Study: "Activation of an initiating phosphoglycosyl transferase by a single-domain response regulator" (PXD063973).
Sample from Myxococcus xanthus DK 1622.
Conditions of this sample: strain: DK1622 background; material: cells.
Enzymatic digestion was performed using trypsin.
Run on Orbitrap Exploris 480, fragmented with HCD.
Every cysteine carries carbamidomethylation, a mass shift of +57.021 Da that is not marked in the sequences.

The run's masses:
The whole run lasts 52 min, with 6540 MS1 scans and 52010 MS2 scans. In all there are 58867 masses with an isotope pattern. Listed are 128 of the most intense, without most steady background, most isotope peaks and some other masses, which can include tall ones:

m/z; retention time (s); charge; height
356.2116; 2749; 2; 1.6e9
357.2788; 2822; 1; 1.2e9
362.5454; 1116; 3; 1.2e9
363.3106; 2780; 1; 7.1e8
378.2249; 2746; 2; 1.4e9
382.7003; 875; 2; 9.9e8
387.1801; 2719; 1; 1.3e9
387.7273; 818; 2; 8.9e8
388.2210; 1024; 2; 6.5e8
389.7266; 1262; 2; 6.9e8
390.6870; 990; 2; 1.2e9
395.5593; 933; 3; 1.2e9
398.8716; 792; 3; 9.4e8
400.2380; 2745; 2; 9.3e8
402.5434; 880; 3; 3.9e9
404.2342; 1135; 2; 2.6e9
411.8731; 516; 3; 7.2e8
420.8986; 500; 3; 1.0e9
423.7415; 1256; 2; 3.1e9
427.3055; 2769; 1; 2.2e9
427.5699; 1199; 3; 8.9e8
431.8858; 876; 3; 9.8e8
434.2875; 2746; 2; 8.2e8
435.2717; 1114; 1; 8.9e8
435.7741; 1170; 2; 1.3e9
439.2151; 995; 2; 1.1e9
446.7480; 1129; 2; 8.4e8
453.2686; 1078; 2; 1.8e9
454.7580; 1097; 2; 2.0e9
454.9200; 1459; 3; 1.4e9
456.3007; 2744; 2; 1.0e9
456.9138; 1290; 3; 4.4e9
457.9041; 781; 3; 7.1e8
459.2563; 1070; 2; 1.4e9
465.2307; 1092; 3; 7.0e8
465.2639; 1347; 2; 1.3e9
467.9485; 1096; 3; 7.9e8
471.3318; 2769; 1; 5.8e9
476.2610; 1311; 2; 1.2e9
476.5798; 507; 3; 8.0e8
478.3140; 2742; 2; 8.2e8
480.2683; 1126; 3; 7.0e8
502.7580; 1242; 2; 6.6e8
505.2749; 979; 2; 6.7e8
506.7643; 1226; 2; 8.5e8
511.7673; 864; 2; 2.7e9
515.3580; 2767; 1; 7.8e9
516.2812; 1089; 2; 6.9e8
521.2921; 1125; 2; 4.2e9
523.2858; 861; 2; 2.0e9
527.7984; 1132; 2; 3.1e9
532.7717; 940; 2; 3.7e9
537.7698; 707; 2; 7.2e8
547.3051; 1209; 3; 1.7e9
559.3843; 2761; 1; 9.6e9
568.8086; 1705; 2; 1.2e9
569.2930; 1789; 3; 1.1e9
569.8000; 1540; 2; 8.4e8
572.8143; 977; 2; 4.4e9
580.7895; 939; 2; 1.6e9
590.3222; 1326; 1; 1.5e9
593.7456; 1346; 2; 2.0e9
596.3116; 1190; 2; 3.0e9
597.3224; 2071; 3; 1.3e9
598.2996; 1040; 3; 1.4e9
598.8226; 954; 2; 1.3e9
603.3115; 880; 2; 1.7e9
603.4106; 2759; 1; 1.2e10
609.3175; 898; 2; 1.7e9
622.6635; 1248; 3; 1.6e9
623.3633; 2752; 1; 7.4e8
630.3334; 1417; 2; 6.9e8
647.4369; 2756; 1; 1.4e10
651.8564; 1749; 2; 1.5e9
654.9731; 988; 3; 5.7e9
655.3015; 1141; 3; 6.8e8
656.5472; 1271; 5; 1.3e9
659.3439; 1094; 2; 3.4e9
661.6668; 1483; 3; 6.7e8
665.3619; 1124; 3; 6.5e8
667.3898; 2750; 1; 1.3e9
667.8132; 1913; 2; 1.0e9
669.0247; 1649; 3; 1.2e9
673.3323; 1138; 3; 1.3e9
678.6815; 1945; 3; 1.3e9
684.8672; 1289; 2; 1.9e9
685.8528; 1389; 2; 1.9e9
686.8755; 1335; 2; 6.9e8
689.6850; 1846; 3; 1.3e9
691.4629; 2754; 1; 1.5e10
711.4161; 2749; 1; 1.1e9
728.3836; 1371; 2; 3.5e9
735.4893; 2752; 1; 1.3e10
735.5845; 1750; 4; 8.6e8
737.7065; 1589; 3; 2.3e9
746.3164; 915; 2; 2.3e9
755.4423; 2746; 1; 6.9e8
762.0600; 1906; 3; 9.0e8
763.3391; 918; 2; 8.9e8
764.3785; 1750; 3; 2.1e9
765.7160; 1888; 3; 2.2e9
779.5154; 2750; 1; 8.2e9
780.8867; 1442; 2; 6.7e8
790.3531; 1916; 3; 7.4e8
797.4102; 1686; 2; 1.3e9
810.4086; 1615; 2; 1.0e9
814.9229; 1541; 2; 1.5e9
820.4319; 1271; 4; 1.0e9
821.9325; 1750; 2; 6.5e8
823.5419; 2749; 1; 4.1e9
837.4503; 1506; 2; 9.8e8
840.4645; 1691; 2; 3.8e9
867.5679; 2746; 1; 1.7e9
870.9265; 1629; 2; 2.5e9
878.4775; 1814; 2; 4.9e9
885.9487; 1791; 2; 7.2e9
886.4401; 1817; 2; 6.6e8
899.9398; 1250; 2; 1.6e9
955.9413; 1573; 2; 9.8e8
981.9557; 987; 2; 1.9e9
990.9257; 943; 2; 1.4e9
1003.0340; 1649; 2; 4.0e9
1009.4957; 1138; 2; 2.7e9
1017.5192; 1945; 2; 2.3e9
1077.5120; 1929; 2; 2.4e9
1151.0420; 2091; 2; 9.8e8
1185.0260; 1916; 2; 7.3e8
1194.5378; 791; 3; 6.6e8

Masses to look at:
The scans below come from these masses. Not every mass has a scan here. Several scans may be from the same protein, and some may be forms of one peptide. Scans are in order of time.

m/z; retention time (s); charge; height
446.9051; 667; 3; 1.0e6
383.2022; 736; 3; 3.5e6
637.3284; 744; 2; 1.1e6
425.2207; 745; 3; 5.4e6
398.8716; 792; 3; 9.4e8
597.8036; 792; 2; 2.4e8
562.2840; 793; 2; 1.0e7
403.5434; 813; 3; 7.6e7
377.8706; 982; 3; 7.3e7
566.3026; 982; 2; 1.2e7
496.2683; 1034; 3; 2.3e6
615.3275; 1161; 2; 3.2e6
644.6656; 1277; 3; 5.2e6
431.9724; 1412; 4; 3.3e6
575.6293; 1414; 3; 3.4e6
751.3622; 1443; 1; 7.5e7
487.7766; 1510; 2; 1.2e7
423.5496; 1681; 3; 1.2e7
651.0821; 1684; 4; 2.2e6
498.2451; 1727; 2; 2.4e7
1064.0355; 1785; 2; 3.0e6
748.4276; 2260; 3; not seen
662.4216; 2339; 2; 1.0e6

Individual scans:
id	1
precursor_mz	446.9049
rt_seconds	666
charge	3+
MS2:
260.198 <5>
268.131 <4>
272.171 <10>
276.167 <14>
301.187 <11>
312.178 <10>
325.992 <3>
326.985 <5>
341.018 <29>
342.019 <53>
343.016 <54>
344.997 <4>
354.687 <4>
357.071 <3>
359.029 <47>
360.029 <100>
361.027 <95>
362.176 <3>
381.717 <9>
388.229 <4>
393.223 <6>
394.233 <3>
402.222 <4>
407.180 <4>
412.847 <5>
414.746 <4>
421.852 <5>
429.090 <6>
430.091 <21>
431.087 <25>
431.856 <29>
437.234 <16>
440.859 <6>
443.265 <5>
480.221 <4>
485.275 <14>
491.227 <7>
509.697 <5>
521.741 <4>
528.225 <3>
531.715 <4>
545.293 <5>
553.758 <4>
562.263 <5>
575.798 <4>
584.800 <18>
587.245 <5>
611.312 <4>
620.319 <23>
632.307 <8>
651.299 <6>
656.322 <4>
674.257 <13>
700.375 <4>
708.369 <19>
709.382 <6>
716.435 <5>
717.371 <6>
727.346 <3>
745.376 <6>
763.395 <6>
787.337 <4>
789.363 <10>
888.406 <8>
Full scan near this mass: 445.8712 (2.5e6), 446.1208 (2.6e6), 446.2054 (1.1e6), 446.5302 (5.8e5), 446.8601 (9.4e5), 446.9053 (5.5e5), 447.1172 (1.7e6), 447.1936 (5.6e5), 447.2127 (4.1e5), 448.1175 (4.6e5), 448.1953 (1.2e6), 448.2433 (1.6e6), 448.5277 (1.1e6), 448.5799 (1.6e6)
Proposed peptides:
  VAGEEHTQAGVLK (prob. 0.90)
Protein: non-specific serine/threonine protein kinase (MXAN_4557, Q1D3P8)
Matched peaks: 260.20: y2, 575.80: y11-18^2, 584.80: y11^2, 611.31: y12-18^2, 620.32: y12^2, 716.44: y7

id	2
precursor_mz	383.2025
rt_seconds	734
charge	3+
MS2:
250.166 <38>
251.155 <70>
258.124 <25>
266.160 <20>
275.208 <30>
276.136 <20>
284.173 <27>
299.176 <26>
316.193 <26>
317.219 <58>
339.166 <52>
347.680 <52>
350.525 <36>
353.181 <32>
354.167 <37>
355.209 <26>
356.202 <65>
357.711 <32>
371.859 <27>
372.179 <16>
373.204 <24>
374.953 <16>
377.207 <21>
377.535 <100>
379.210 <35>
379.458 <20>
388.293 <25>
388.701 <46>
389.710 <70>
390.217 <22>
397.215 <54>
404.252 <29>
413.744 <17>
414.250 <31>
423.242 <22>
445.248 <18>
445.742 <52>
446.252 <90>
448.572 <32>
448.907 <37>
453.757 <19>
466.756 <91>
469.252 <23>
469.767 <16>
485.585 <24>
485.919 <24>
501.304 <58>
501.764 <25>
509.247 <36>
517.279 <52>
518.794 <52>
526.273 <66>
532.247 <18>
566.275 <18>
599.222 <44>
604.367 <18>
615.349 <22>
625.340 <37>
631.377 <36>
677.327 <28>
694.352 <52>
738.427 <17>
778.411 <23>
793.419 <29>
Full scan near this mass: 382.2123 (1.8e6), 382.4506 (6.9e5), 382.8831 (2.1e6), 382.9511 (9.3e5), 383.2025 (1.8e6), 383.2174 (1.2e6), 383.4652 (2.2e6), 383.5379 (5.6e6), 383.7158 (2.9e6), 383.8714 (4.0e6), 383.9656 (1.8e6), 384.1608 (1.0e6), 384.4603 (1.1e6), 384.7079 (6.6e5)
Proposed peptides:
  AWM[Oxidation]KNPSLGK (prob. 0.90)
Protein: Uncharacterized protein (MXAN_2454, Q1D9J9)
Matched peaks: 251.16: y5^2, 258.12: b2, 317.22: y3, 404.25: y4, 413.74: y8-64^2, 445.74: y8^2, 501.30: y5, 615.35: y6
Probably mixed in: KGEIEHVIVGNAHK [z=4] - 284.17: y2, 355.21: y3, 469.25: y4, 526.27: y5, 625.34: y6, 694.35: b6, 738.43: y7, 793.42: b7

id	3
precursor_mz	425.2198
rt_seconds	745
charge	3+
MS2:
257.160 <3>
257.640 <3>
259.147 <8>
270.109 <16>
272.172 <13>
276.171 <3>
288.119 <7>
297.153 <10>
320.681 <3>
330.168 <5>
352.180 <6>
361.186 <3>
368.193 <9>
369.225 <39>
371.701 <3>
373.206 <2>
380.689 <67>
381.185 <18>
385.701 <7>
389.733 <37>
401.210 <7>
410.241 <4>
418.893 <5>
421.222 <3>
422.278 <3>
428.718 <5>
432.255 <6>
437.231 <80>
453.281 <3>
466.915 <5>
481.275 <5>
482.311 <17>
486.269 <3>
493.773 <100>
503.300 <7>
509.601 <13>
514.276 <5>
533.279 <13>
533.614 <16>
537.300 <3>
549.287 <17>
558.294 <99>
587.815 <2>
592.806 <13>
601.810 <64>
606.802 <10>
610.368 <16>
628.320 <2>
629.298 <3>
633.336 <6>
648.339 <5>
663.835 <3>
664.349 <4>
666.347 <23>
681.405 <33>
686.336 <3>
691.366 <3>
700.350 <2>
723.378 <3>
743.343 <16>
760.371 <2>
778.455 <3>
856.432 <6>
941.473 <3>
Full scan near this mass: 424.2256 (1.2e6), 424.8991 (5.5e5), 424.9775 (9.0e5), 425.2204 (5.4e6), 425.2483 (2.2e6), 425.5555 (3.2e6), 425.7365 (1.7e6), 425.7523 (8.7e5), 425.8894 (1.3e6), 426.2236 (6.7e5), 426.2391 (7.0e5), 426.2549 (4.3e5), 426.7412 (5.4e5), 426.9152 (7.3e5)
Proposed peptides:
  ASELLGGERGER (prob. 0.99)
Protein: Fumarate hydratase class II (fumC, P95331)
Matched peaks: 259.15: y4^2, 270.11: b3-18, 288.12: b3, 330.17: internal SEL, 352.18: y6^2, 361.19: y3, 380.69: y7^2, 428.72: y8-17^2, 437.23: y8^2, 493.77: y9^2, 549.29: y10-18^2, 558.29: y10^2, 592.81: y11-18^2, 601.81: y11^2, 629.30: y5-17, 743.34: y7-17, 760.37: y7, 856.43: y8-17
Probably mixed in: APAQIPPR [z=2] - 272.17: y2, 368.19: b4, 369.23: y3, 481.28: b5, 482.31: y4, 610.37: y5, 681.41: y6, 778.46: y7

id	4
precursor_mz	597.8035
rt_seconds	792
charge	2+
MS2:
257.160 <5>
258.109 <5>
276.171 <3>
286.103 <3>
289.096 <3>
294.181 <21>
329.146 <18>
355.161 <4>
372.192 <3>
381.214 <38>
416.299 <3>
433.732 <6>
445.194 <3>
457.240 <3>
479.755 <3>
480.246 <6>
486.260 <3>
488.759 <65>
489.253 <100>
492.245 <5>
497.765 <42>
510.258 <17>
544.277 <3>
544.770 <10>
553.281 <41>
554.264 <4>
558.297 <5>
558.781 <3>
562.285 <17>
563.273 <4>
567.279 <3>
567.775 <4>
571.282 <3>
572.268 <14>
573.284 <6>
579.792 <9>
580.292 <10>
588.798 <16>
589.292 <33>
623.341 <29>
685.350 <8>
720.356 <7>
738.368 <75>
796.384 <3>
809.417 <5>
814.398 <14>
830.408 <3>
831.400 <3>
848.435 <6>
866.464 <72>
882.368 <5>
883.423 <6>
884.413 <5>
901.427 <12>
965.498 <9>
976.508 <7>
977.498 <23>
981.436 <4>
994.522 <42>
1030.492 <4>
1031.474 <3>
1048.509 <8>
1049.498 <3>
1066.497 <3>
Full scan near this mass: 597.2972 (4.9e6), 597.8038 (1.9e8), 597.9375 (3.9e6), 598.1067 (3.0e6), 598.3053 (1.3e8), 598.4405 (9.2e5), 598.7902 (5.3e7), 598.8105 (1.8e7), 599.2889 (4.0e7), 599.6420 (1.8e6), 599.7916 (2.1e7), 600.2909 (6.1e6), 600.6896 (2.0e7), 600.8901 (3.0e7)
Proposed peptides:
  AEQKDLESFK (prob. 0.99)
Protein: Uncharacterized protein (MXAN_2454, Q1D9J9)
Matched peaks: 257.16: internal QK, 258.11: internal EQ, 276.17: y2-18, 294.18: y2, 329.15: b3, 381.21: y3, 433.73: y7^2, 445.19: internal DLES, 457.24: b4, 486.26: internal KDLE, 488.76: y8-18^2, 489.25: y8-17^2, 492.25: y4-18, 497.77: y8^2, 510.26: y4, 544.28: a5, 553.28: y9-18^2, 554.26: b5-18, 562.29: y9^2, 572.27: b5, 588.80: prec-18^2, 589.29: prec-17^2, 623.34: y5, 685.35: b6, 720.36: y6-18, 738.37: y6, 796.38: b7-18, 814.40: b7, 866.46: y7, 883.42: b8-18, 901.43: b8, 976.51: y8-18, 977.50: y8-17, 994.52: y8, 1030.49: b9-18, 1031.47: b9-17

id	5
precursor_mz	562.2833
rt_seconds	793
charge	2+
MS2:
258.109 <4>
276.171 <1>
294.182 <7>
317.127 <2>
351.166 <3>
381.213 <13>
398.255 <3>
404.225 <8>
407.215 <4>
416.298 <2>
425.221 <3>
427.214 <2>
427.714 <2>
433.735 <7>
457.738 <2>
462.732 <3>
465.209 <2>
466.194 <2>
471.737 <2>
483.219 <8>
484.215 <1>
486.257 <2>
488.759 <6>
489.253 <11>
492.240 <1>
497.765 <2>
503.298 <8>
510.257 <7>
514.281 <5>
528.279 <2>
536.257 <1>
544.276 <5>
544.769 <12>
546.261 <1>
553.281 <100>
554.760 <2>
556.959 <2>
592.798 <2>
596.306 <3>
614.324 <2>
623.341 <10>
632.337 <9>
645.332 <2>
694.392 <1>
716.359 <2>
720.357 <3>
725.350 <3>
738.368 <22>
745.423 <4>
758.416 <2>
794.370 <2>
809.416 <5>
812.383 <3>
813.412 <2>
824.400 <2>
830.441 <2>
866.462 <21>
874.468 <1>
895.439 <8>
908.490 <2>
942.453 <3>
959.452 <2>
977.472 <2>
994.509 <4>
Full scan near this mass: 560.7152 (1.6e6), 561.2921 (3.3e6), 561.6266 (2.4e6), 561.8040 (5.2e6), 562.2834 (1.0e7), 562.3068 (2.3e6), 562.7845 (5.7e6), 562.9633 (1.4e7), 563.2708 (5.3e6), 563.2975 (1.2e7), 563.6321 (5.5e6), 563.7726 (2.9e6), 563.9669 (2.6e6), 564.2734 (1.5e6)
Relative to scan 4, this peptide measures about 71.04 Da lighter. The two peak together, so the shorter may have broken off the longer in the ion source. The peaks in common include that scan's y2, y3, y4, y5, y6, y7, y7^2 and y8^2. Shifted by that mass: that scan's b3 to 258.11 (b2 here).
Proposed peptides:
  EQKDLESFK (prob. 0.99)
Protein: Uncharacterized protein (MXAN_2454, Q1D9J9)
Matched peaks: 258.11: b2, 276.17: y2-18, 294.18: y2, 381.21: y3, 425.22: y7-17^2, 433.74: y7^2, 483.22: b4-18, 486.26: internal KDLE, 488.76: y8-18^2, 489.25: y8-17^2, 497.77: y8^2, 510.26: y4, 553.28: prec-18^2, 596.31: b5-18, 623.34: y5, 720.36: y6-18, 725.35: b6-18, 738.37: y6, 812.38: b7-18, 866.46: y7, 959.45: b8-18

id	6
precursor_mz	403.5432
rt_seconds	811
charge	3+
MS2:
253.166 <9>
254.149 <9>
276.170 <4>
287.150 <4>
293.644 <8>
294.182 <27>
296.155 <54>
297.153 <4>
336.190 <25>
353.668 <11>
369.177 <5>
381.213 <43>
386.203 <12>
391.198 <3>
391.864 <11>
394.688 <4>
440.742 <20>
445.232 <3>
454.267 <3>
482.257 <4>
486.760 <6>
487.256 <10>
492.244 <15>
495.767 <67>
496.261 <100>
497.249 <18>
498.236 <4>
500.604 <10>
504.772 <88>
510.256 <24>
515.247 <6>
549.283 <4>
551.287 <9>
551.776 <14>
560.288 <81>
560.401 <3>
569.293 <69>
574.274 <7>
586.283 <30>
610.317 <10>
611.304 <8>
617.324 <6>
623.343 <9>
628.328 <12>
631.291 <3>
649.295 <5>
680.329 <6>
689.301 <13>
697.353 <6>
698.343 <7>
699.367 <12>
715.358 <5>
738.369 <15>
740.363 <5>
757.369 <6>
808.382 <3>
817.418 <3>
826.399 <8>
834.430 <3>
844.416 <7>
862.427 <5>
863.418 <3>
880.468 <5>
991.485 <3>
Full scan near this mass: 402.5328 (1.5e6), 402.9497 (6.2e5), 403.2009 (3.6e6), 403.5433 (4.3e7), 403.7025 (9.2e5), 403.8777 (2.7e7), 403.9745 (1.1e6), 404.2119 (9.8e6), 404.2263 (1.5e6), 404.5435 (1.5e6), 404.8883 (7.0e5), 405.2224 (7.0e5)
Compared with scan 4, the neutral mass is about 14.02 Da heavier. Recurring here: scan 4's y2, y3, y4, y5 and y6. Moved by the same mass, divided by the ion's charge: scan 4's b5 to 586.28, b6 to 699.37, y7^2 to 440.74, y8^2 to 504.77, y9^2 to 569.29.
Proposed peptides:
  AEQK[Methyl]DLESFK (prob. 0.90)
Protein: Uncharacterized protein (MXAN_2454, Q1D9J9)
Matched peaks: 276.17: y2-18, 293.64: b5^2, 294.18: y2, 381.21: y3, 386.20: internal QK[Methyl]D, 440.74: y7^2, 492.24: y4-18, 495.77: y8-18^2, 496.26: y8-17^2, 504.77: y8^2, 510.26: y4, 515.25: internal EQK[Methyl]D, 560.29: y9-18^2, 569.29: y9^2, 586.28: b5, 623.34: y5, 699.37: b6, 738.37: y6

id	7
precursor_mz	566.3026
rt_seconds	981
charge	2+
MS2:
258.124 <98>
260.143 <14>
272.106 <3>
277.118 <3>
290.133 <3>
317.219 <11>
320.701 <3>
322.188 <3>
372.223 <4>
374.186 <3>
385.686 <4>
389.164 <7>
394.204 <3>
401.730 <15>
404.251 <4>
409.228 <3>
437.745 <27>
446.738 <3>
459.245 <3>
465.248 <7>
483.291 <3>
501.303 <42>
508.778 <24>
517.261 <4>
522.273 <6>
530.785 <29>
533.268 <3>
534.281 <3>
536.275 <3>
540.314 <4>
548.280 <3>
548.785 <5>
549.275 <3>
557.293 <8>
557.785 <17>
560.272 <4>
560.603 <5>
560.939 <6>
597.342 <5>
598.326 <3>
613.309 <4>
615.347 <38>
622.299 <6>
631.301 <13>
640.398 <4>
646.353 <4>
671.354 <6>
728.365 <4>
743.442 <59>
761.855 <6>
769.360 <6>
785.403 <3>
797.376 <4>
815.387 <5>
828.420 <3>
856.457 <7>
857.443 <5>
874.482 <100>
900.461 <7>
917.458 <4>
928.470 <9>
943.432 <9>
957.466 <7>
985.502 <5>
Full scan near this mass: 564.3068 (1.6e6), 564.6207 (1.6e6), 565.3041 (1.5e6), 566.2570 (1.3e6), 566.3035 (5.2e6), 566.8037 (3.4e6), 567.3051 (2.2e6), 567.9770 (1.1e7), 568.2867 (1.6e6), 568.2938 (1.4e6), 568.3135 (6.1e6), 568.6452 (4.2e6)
Relative to scan 2, the neutral mass is about 16.00 Da lighter. The peaks in common include scan 2's b2, y3, y4, y5 and y6. Moved by the same mass, divided by the ion's charge: that scan's y8^2 to 437.75.
Proposed peptides:
  AWMKNPSLGK (prob. 0.99)
Protein: Uncharacterized protein (MXAN_2454, Q1D9J9)
Matched peaks: 258.12: b2, 260.14: internal MK, 317.22: y3, 372.22: y7^2, 374.19: internal MKN, 389.16: b3, 404.25: y4, 437.75: y8^2, 483.29: y5-18, 501.30: y5, 517.26: b4, 522.27: y9-17^2, 530.79: y9^2, 557.29: prec-18^2, 557.79: prec-17^2, 597.34: y6-18, 615.35: y6, 631.30: b5, 743.44: y7, 797.38: b7-18, 815.39: b7, 874.48: y8, 928.47: b8, 985.50: b9

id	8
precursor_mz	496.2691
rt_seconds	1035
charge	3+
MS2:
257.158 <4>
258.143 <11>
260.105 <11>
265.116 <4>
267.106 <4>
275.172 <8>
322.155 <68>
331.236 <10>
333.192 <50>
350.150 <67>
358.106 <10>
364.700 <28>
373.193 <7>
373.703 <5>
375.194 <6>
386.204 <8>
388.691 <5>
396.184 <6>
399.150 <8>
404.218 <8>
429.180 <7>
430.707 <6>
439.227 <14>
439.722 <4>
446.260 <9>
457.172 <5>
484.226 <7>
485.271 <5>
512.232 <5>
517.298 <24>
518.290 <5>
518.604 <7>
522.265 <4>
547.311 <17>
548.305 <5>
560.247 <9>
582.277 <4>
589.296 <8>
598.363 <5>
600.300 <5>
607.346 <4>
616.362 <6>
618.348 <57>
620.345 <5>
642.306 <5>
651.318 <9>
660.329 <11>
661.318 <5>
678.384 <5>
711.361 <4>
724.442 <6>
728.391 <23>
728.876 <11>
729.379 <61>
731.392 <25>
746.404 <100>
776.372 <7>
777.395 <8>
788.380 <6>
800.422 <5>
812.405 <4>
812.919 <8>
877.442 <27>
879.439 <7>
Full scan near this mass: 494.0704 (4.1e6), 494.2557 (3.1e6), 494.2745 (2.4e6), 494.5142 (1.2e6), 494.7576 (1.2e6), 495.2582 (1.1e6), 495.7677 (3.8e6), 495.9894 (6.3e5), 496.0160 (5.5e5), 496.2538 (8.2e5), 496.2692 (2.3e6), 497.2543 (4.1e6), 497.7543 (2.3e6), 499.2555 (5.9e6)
Proposed peptides:
  TRLNLTQADVAER (prob. 0.45)
Protein: Transcriptional regulator (MXAN_6103, Q1CZD5), if the peptide is right
Matched peaks: 322.16: y6-17^2, 375.19: y3, 485.27: b4, 589.30: y5, 598.36: b5, 642.31: y6-18, 660.33: y6, 788.38: y7

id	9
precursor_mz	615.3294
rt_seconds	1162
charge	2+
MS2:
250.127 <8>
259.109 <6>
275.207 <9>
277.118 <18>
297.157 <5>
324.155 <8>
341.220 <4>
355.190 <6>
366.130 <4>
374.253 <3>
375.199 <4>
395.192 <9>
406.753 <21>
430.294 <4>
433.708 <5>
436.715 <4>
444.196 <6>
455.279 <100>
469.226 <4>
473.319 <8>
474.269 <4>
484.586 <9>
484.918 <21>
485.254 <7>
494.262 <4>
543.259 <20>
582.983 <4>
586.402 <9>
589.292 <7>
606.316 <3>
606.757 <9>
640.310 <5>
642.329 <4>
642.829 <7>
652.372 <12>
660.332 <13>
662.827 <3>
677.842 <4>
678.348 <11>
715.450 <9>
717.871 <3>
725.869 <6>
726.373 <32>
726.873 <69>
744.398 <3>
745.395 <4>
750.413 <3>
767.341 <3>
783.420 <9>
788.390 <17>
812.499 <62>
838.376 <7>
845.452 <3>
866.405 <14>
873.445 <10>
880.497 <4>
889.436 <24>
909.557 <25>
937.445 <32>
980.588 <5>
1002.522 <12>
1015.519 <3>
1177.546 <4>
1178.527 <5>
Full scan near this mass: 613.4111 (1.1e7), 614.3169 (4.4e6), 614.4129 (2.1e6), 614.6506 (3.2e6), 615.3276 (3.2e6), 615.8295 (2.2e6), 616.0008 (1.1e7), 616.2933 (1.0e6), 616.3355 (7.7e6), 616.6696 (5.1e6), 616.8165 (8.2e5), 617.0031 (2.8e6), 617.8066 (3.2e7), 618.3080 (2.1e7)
Proposed peptides:
  LNLTQADVAER (prob. 0.90)
Protein: Transcriptional regulator (MXAN_6103, Q1CZD5)
Matched peaks: 341.22: b3, 375.20: y3, 474.27: y4, 589.29: y5, 660.33: y6, 788.39: y7, 889.44: y8, 1002.52: y9
Probably mixed in: VPAQM[Oxidation]PPEAPPELVAKR [z=3] - 374.25: y3, 473.32: y4, 543.26: b5, 586.40: y5, 640.31: b6, 715.45: y6, 812.50: y7, 866.41: b8, 909.56: y8, 937.45: b9, 980.59: y9

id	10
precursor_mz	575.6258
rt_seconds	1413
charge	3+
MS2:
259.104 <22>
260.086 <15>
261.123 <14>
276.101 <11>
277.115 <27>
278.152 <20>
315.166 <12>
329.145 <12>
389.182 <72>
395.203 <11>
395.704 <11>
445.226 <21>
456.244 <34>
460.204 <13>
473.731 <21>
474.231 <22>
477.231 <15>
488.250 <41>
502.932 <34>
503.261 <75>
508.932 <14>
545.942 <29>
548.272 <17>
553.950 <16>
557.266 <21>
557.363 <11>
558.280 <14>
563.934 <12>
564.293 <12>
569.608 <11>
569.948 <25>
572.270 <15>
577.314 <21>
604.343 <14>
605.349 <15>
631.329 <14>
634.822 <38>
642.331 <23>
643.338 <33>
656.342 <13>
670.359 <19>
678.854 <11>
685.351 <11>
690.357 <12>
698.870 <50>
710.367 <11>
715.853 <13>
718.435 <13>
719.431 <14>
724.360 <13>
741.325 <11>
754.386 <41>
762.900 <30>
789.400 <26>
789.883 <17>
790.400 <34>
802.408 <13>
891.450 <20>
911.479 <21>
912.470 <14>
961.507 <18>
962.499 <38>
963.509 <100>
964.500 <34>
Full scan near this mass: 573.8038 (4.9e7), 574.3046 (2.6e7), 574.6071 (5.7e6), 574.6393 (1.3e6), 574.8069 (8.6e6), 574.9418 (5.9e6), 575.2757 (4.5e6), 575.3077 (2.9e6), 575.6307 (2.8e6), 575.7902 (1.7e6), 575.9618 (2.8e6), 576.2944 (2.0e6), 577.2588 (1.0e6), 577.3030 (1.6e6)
Relative to scan 4, this peptide measures about 530.26 Da heavier. Recurring here: scan 4's b3, b5 and b6. Moved by the same mass, divided by the ion's charge: scan 4's y3 to 911.48 (y7 here), y7^2 to 698.87 (y11^2 here), y8^2 to 762.90 (y12^2 here).
Proposed peptides:
  AEQKDLESFK[Methyl]AWMK (prob. 0.85)
Protein: Uncharacterized protein (MXAN_2454, Q1D9J9)
Matched peaks: 261.12: y2-17, 278.15: y2, 329.15: b3, 456.24: y7^2, 508.93: y12^3, 569.95: prec-17^3, 572.27: b5, 577.31: y9^2, 631.33: b11^2, 634.82: y10^2, 685.35: b6, 690.36: y11-17^2, 698.87: y11^2, 715.85: b12-17^2, 724.36: b12^2, 754.39: y12-17^2, 762.90: y12^2, 789.88: b13^2, 911.48: y7

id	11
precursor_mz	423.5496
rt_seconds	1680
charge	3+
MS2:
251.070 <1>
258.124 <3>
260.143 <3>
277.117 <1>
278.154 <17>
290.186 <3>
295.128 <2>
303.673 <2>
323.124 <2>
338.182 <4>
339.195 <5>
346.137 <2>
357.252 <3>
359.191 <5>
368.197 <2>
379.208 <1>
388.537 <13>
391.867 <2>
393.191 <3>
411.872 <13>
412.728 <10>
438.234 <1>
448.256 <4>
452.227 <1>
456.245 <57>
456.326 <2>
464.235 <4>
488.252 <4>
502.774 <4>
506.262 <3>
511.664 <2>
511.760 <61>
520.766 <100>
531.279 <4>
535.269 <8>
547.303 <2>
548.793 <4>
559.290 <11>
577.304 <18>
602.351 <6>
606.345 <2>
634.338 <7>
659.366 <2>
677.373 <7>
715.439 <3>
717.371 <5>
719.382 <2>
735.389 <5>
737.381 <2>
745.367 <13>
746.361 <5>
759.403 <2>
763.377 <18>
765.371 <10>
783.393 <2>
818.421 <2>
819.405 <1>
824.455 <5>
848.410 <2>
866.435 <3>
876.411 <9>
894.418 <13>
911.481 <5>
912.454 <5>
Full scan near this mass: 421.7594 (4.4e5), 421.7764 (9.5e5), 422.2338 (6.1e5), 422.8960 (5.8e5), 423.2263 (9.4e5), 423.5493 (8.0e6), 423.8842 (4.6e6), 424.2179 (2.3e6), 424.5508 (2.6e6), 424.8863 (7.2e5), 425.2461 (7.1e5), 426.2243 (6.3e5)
Relative to scan 10, this peptide measures about 456.23 Da lighter. Recurring here: scan 10's y2, y7, y7^2 and y9^2.
Proposed peptides:
  DLESFK[Methyl]AWMK (prob. 0.90)
Protein: Uncharacterized protein (MXAN_2454, Q1D9J9)
Matched peaks: 258.12: internal AW, 260.14: y2-18, 278.15: y2, 290.19: internal FK[Methyl], 339.20: y5^2, 412.73: y6^2, 448.26: internal SFK[Methyl]A, 456.25: y7^2, 464.24: y3, 506.26: internal ESFK[Methyl], 511.76: y8-18^2, 520.77: y8^2, 535.27: y4, 547.30: internal FK[Methyl]AW, 577.30: y9^2, 824.46: y6, 911.48: y7

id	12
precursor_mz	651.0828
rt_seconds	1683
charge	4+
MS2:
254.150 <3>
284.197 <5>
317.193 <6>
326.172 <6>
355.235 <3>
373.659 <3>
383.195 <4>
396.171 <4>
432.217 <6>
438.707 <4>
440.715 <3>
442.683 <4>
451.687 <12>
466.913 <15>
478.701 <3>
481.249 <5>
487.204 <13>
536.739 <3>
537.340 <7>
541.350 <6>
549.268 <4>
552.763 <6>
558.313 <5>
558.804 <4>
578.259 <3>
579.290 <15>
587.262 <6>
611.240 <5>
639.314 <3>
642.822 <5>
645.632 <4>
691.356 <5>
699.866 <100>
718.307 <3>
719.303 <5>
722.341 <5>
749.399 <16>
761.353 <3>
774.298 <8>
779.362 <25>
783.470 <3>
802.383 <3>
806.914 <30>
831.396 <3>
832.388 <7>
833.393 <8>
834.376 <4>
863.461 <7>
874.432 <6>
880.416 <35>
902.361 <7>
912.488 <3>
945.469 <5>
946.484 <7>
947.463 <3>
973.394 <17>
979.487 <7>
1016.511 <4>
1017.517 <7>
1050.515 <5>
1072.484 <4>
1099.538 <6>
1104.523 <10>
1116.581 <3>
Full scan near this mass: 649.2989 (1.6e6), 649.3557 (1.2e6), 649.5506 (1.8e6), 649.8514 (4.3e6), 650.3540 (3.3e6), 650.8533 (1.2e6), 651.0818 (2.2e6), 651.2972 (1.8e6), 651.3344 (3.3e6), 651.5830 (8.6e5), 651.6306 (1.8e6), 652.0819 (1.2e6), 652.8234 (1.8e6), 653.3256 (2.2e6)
Proposed peptides:
  TEKDTFGPIDVPADRLWGAQTQR (prob. 0.90)
Protein: Fumarate hydratase class II (fumC, P95331)
Matched peaks: 326.17: internal PID, 383.20: internal GPID, 438.71: b8^2, 466.91: y12^3, 552.76: b10^2, 558.31: y9^2, 642.82: y11-17^2, 691.36: y12-17^2, 699.87: y12^2, 722.34: b6, 749.40: y13^2, 761.35: b7-18, 779.36: b7, 806.91: y14^2, 863.46: y15^2, 1099.54: b20^2, 1104.52: b10
Probably mixed in: TGHEDAYQAVTEAFDAAR [z=3] - 317.19: y3, 432.22: y4, 579.29: y5, 611.24: b6, 880.42: y8, 902.36: b8, 979.49: y9, 1050.52: y10

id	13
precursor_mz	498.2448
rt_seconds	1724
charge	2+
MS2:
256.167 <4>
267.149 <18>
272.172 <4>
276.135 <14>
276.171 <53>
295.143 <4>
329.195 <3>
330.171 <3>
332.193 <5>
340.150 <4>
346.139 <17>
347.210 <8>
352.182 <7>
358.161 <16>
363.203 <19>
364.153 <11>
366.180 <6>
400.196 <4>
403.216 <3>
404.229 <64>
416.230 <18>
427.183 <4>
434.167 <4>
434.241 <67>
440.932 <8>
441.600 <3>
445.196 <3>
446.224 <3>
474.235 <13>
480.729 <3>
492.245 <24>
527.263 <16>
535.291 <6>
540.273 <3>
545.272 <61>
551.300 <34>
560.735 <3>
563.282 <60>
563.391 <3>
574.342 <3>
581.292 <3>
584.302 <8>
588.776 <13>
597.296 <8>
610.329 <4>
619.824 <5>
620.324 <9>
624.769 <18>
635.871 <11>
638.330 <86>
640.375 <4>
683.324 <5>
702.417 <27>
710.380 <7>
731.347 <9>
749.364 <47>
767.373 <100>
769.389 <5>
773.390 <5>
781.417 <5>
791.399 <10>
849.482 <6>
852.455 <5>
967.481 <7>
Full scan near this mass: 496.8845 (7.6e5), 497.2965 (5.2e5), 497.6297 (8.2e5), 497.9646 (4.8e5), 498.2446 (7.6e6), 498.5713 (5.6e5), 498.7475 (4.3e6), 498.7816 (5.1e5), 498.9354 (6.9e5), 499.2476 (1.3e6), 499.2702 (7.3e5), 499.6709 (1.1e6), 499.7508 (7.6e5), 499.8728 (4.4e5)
Proposed peptides:
  DLESFKAW (prob. 0.99)
Protein: Uncharacterized protein (MXAN_2454, Q1D9J9)
Matched peaks: 276.14: y2, 340.15: b3-18, 346.14: internal ESF-18, 347.21: internal FKA, 358.16: b3, 363.20: internal SFK, 364.15: internal ESF, 404.23: y3, 427.18: b4-18, 434.24: internal SFKA, 445.20: b4, 492.25: internal ESFK, 551.30: y4, 620.32: y5-18, 638.33: y5, 749.36: y6-18, 767.37: y6, 773.39: b7-18, 791.40: b7

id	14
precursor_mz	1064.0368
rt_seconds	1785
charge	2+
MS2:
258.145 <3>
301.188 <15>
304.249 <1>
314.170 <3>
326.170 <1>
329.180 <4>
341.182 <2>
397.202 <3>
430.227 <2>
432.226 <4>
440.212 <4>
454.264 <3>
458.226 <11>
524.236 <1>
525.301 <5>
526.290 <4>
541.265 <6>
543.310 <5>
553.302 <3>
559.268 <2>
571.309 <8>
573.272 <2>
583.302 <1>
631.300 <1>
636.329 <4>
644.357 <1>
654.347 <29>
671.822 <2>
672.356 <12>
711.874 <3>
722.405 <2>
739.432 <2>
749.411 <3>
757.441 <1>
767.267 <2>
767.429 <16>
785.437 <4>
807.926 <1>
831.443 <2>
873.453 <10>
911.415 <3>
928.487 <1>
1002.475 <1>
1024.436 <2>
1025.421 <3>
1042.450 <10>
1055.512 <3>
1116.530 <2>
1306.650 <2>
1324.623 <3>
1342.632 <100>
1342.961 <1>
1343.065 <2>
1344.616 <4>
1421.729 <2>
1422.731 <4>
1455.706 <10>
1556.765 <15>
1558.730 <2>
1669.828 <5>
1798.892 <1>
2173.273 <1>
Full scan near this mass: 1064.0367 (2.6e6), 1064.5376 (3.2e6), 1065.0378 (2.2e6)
Proposed peptides:
  SGLAEITIPENEPGSSIMPGK (prob. 0.99)
Protein: Fumarate hydratase class II (fumC, P95331)
Matched peaks: 258.15: b3, 301.19: y3, 314.17: internal LAE, 329.18: b4, 430.23: a5, 432.23: y4, 440.21: b5-18, 458.23: b5, 543.31: a6, 553.30: b6-18, 571.31: b6, 573.27: internal PGSSIM, 654.35: b7-18, 671.82: y13^2, 672.36: b7, 757.44: a8, 767.43: b8-18, 785.44: b8, 873.45: y9, 1002.48: y10, 1055.51: prec-17^2, 1116.53: y11, 1324.62: y13-18, 1342.63: y13, 1455.71: y14, 1556.77: y15, 1669.83: y16, 1798.89: y17

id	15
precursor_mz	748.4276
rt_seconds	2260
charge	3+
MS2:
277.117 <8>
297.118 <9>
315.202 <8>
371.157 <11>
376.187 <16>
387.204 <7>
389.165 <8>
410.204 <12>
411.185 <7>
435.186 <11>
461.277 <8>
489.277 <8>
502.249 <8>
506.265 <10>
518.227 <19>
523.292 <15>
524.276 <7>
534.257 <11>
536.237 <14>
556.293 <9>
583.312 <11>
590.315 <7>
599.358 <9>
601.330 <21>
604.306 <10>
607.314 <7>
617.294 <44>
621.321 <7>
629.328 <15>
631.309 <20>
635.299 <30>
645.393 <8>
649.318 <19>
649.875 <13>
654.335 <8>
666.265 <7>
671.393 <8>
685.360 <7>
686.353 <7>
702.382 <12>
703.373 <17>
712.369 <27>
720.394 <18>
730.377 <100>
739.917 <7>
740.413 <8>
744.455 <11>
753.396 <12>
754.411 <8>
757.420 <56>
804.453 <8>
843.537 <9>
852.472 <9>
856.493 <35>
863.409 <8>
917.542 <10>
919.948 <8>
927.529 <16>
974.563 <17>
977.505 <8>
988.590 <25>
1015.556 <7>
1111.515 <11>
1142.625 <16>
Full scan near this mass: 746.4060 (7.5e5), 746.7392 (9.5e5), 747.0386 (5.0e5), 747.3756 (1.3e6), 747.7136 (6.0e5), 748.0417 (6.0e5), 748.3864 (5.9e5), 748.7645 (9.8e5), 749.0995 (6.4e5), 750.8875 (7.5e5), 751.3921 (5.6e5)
Proposed peptides:
  TLPHLLELALGGTAVGTGLNAPK (prob. 0.90)
Protein: Fumarate hydratase class II (fumC, P95331)
Matched peaks: 315.20: y3, 599.36: y6, 649.88: b13-18^2, 757.42: y8, 804.45: b7, 856.49: y9, 917.54: b8, 927.53: y10, 988.59: b9, 1142.63: y13

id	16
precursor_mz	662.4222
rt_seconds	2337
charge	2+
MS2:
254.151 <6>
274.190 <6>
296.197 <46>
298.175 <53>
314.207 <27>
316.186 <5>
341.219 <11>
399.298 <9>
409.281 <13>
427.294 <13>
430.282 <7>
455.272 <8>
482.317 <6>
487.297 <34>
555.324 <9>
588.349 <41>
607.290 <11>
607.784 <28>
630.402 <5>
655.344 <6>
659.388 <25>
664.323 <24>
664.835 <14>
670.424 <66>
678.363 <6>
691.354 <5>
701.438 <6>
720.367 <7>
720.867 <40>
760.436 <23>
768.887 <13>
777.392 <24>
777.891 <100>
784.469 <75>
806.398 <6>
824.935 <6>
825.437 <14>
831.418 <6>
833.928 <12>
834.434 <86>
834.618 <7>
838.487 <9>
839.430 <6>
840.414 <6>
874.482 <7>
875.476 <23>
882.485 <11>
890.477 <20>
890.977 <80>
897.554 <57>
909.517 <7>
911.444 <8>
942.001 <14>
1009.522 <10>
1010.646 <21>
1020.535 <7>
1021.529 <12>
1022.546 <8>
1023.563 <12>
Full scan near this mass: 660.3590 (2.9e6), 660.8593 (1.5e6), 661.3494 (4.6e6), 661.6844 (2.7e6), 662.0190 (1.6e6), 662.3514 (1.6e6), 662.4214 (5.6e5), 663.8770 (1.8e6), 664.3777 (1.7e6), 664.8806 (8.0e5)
Proposed peptides:
  LSLLLNPVSLVR (prob. 0.90)
Protein: histidine kinase (MXAN_6951, Q1CX07)
Matched peaks: 274.19: y2, 296.20: b3-18, 314.21: b3, 341.22: internal LLN, 399.30: a4, 409.28: b4-18, 427.29: b4, 670.42: y6, 784.47: y7, 897.55: y8, 1010.65: y9

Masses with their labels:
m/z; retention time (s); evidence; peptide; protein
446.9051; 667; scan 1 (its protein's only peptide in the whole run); VAGEEHTQAGVLK; non-specific serine/threonine protein kinase (Q1D3P8) (rests on one peptide)
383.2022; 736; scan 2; AWM[Oxidation]KNPSLGK; Uncharacterized protein (Q1D9J9)
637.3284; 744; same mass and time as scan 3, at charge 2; ASELLGGERGER; fumC
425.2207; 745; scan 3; ASELLGGERGER; fumC
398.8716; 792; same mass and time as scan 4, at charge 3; AEQKDLESFK; Uncharacterized protein (Q1D9J9)
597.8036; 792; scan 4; AEQKDLESFK; Uncharacterized protein (Q1D9J9)
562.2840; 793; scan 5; EQKDLESFK; Uncharacterized protein (Q1D9J9)
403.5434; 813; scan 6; AEQK[Methyl]DLESFK; Uncharacterized protein (Q1D9J9)
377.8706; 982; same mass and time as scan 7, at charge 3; AWMKNPSLGK; Uncharacterized protein (Q1D9J9)
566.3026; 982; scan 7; AWMKNPSLGK; Uncharacterized protein (Q1D9J9)
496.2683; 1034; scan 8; TRLNLTQADVAER (only a guess); Transcriptional regulator (Q1CZD5), if the peptide is right
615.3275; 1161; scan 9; LNLTQADVAER; Transcriptional regulator (Q1CZD5)
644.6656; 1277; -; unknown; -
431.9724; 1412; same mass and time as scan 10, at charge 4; AEQKDLESFK[Methyl]AWMK; Uncharacterized protein (Q1D9J9)
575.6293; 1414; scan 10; AEQKDLESFK[Methyl]AWMK; Uncharacterized protein (Q1D9J9)
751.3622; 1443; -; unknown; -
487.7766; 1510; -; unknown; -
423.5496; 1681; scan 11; DLESFK[Methyl]AWMK; Uncharacterized protein (Q1D9J9)
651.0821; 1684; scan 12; TEKDTFGPIDVPADRLWGAQTQR; fumC
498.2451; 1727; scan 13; DLESFKAW; Uncharacterized protein (Q1D9J9)
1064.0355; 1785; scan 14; SGLAEITIPENEPGSSIMPGK; fumC
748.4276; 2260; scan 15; TLPHLLELALGGTAVGTGLNAPK; fumC
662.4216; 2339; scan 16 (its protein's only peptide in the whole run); LSLLLNPVSLVR; histidine kinase (Q1CX07) (rests on one peptide)

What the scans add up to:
- Scans 2, 4, 5, 6, 7, 10, 11 and 13: 6 peptides of Uncharacterized protein (MXAN_2454, Q1D9J9). These scans cover residues 171-190 of its 193 residues.
- Scans 3, 12, 14 and 15: 4 peptides of Fumarate hydratase class II (fumC, P95331). These scans cover residues 8-30, 116-127, 220-242 and 306-326 of its 466 residues.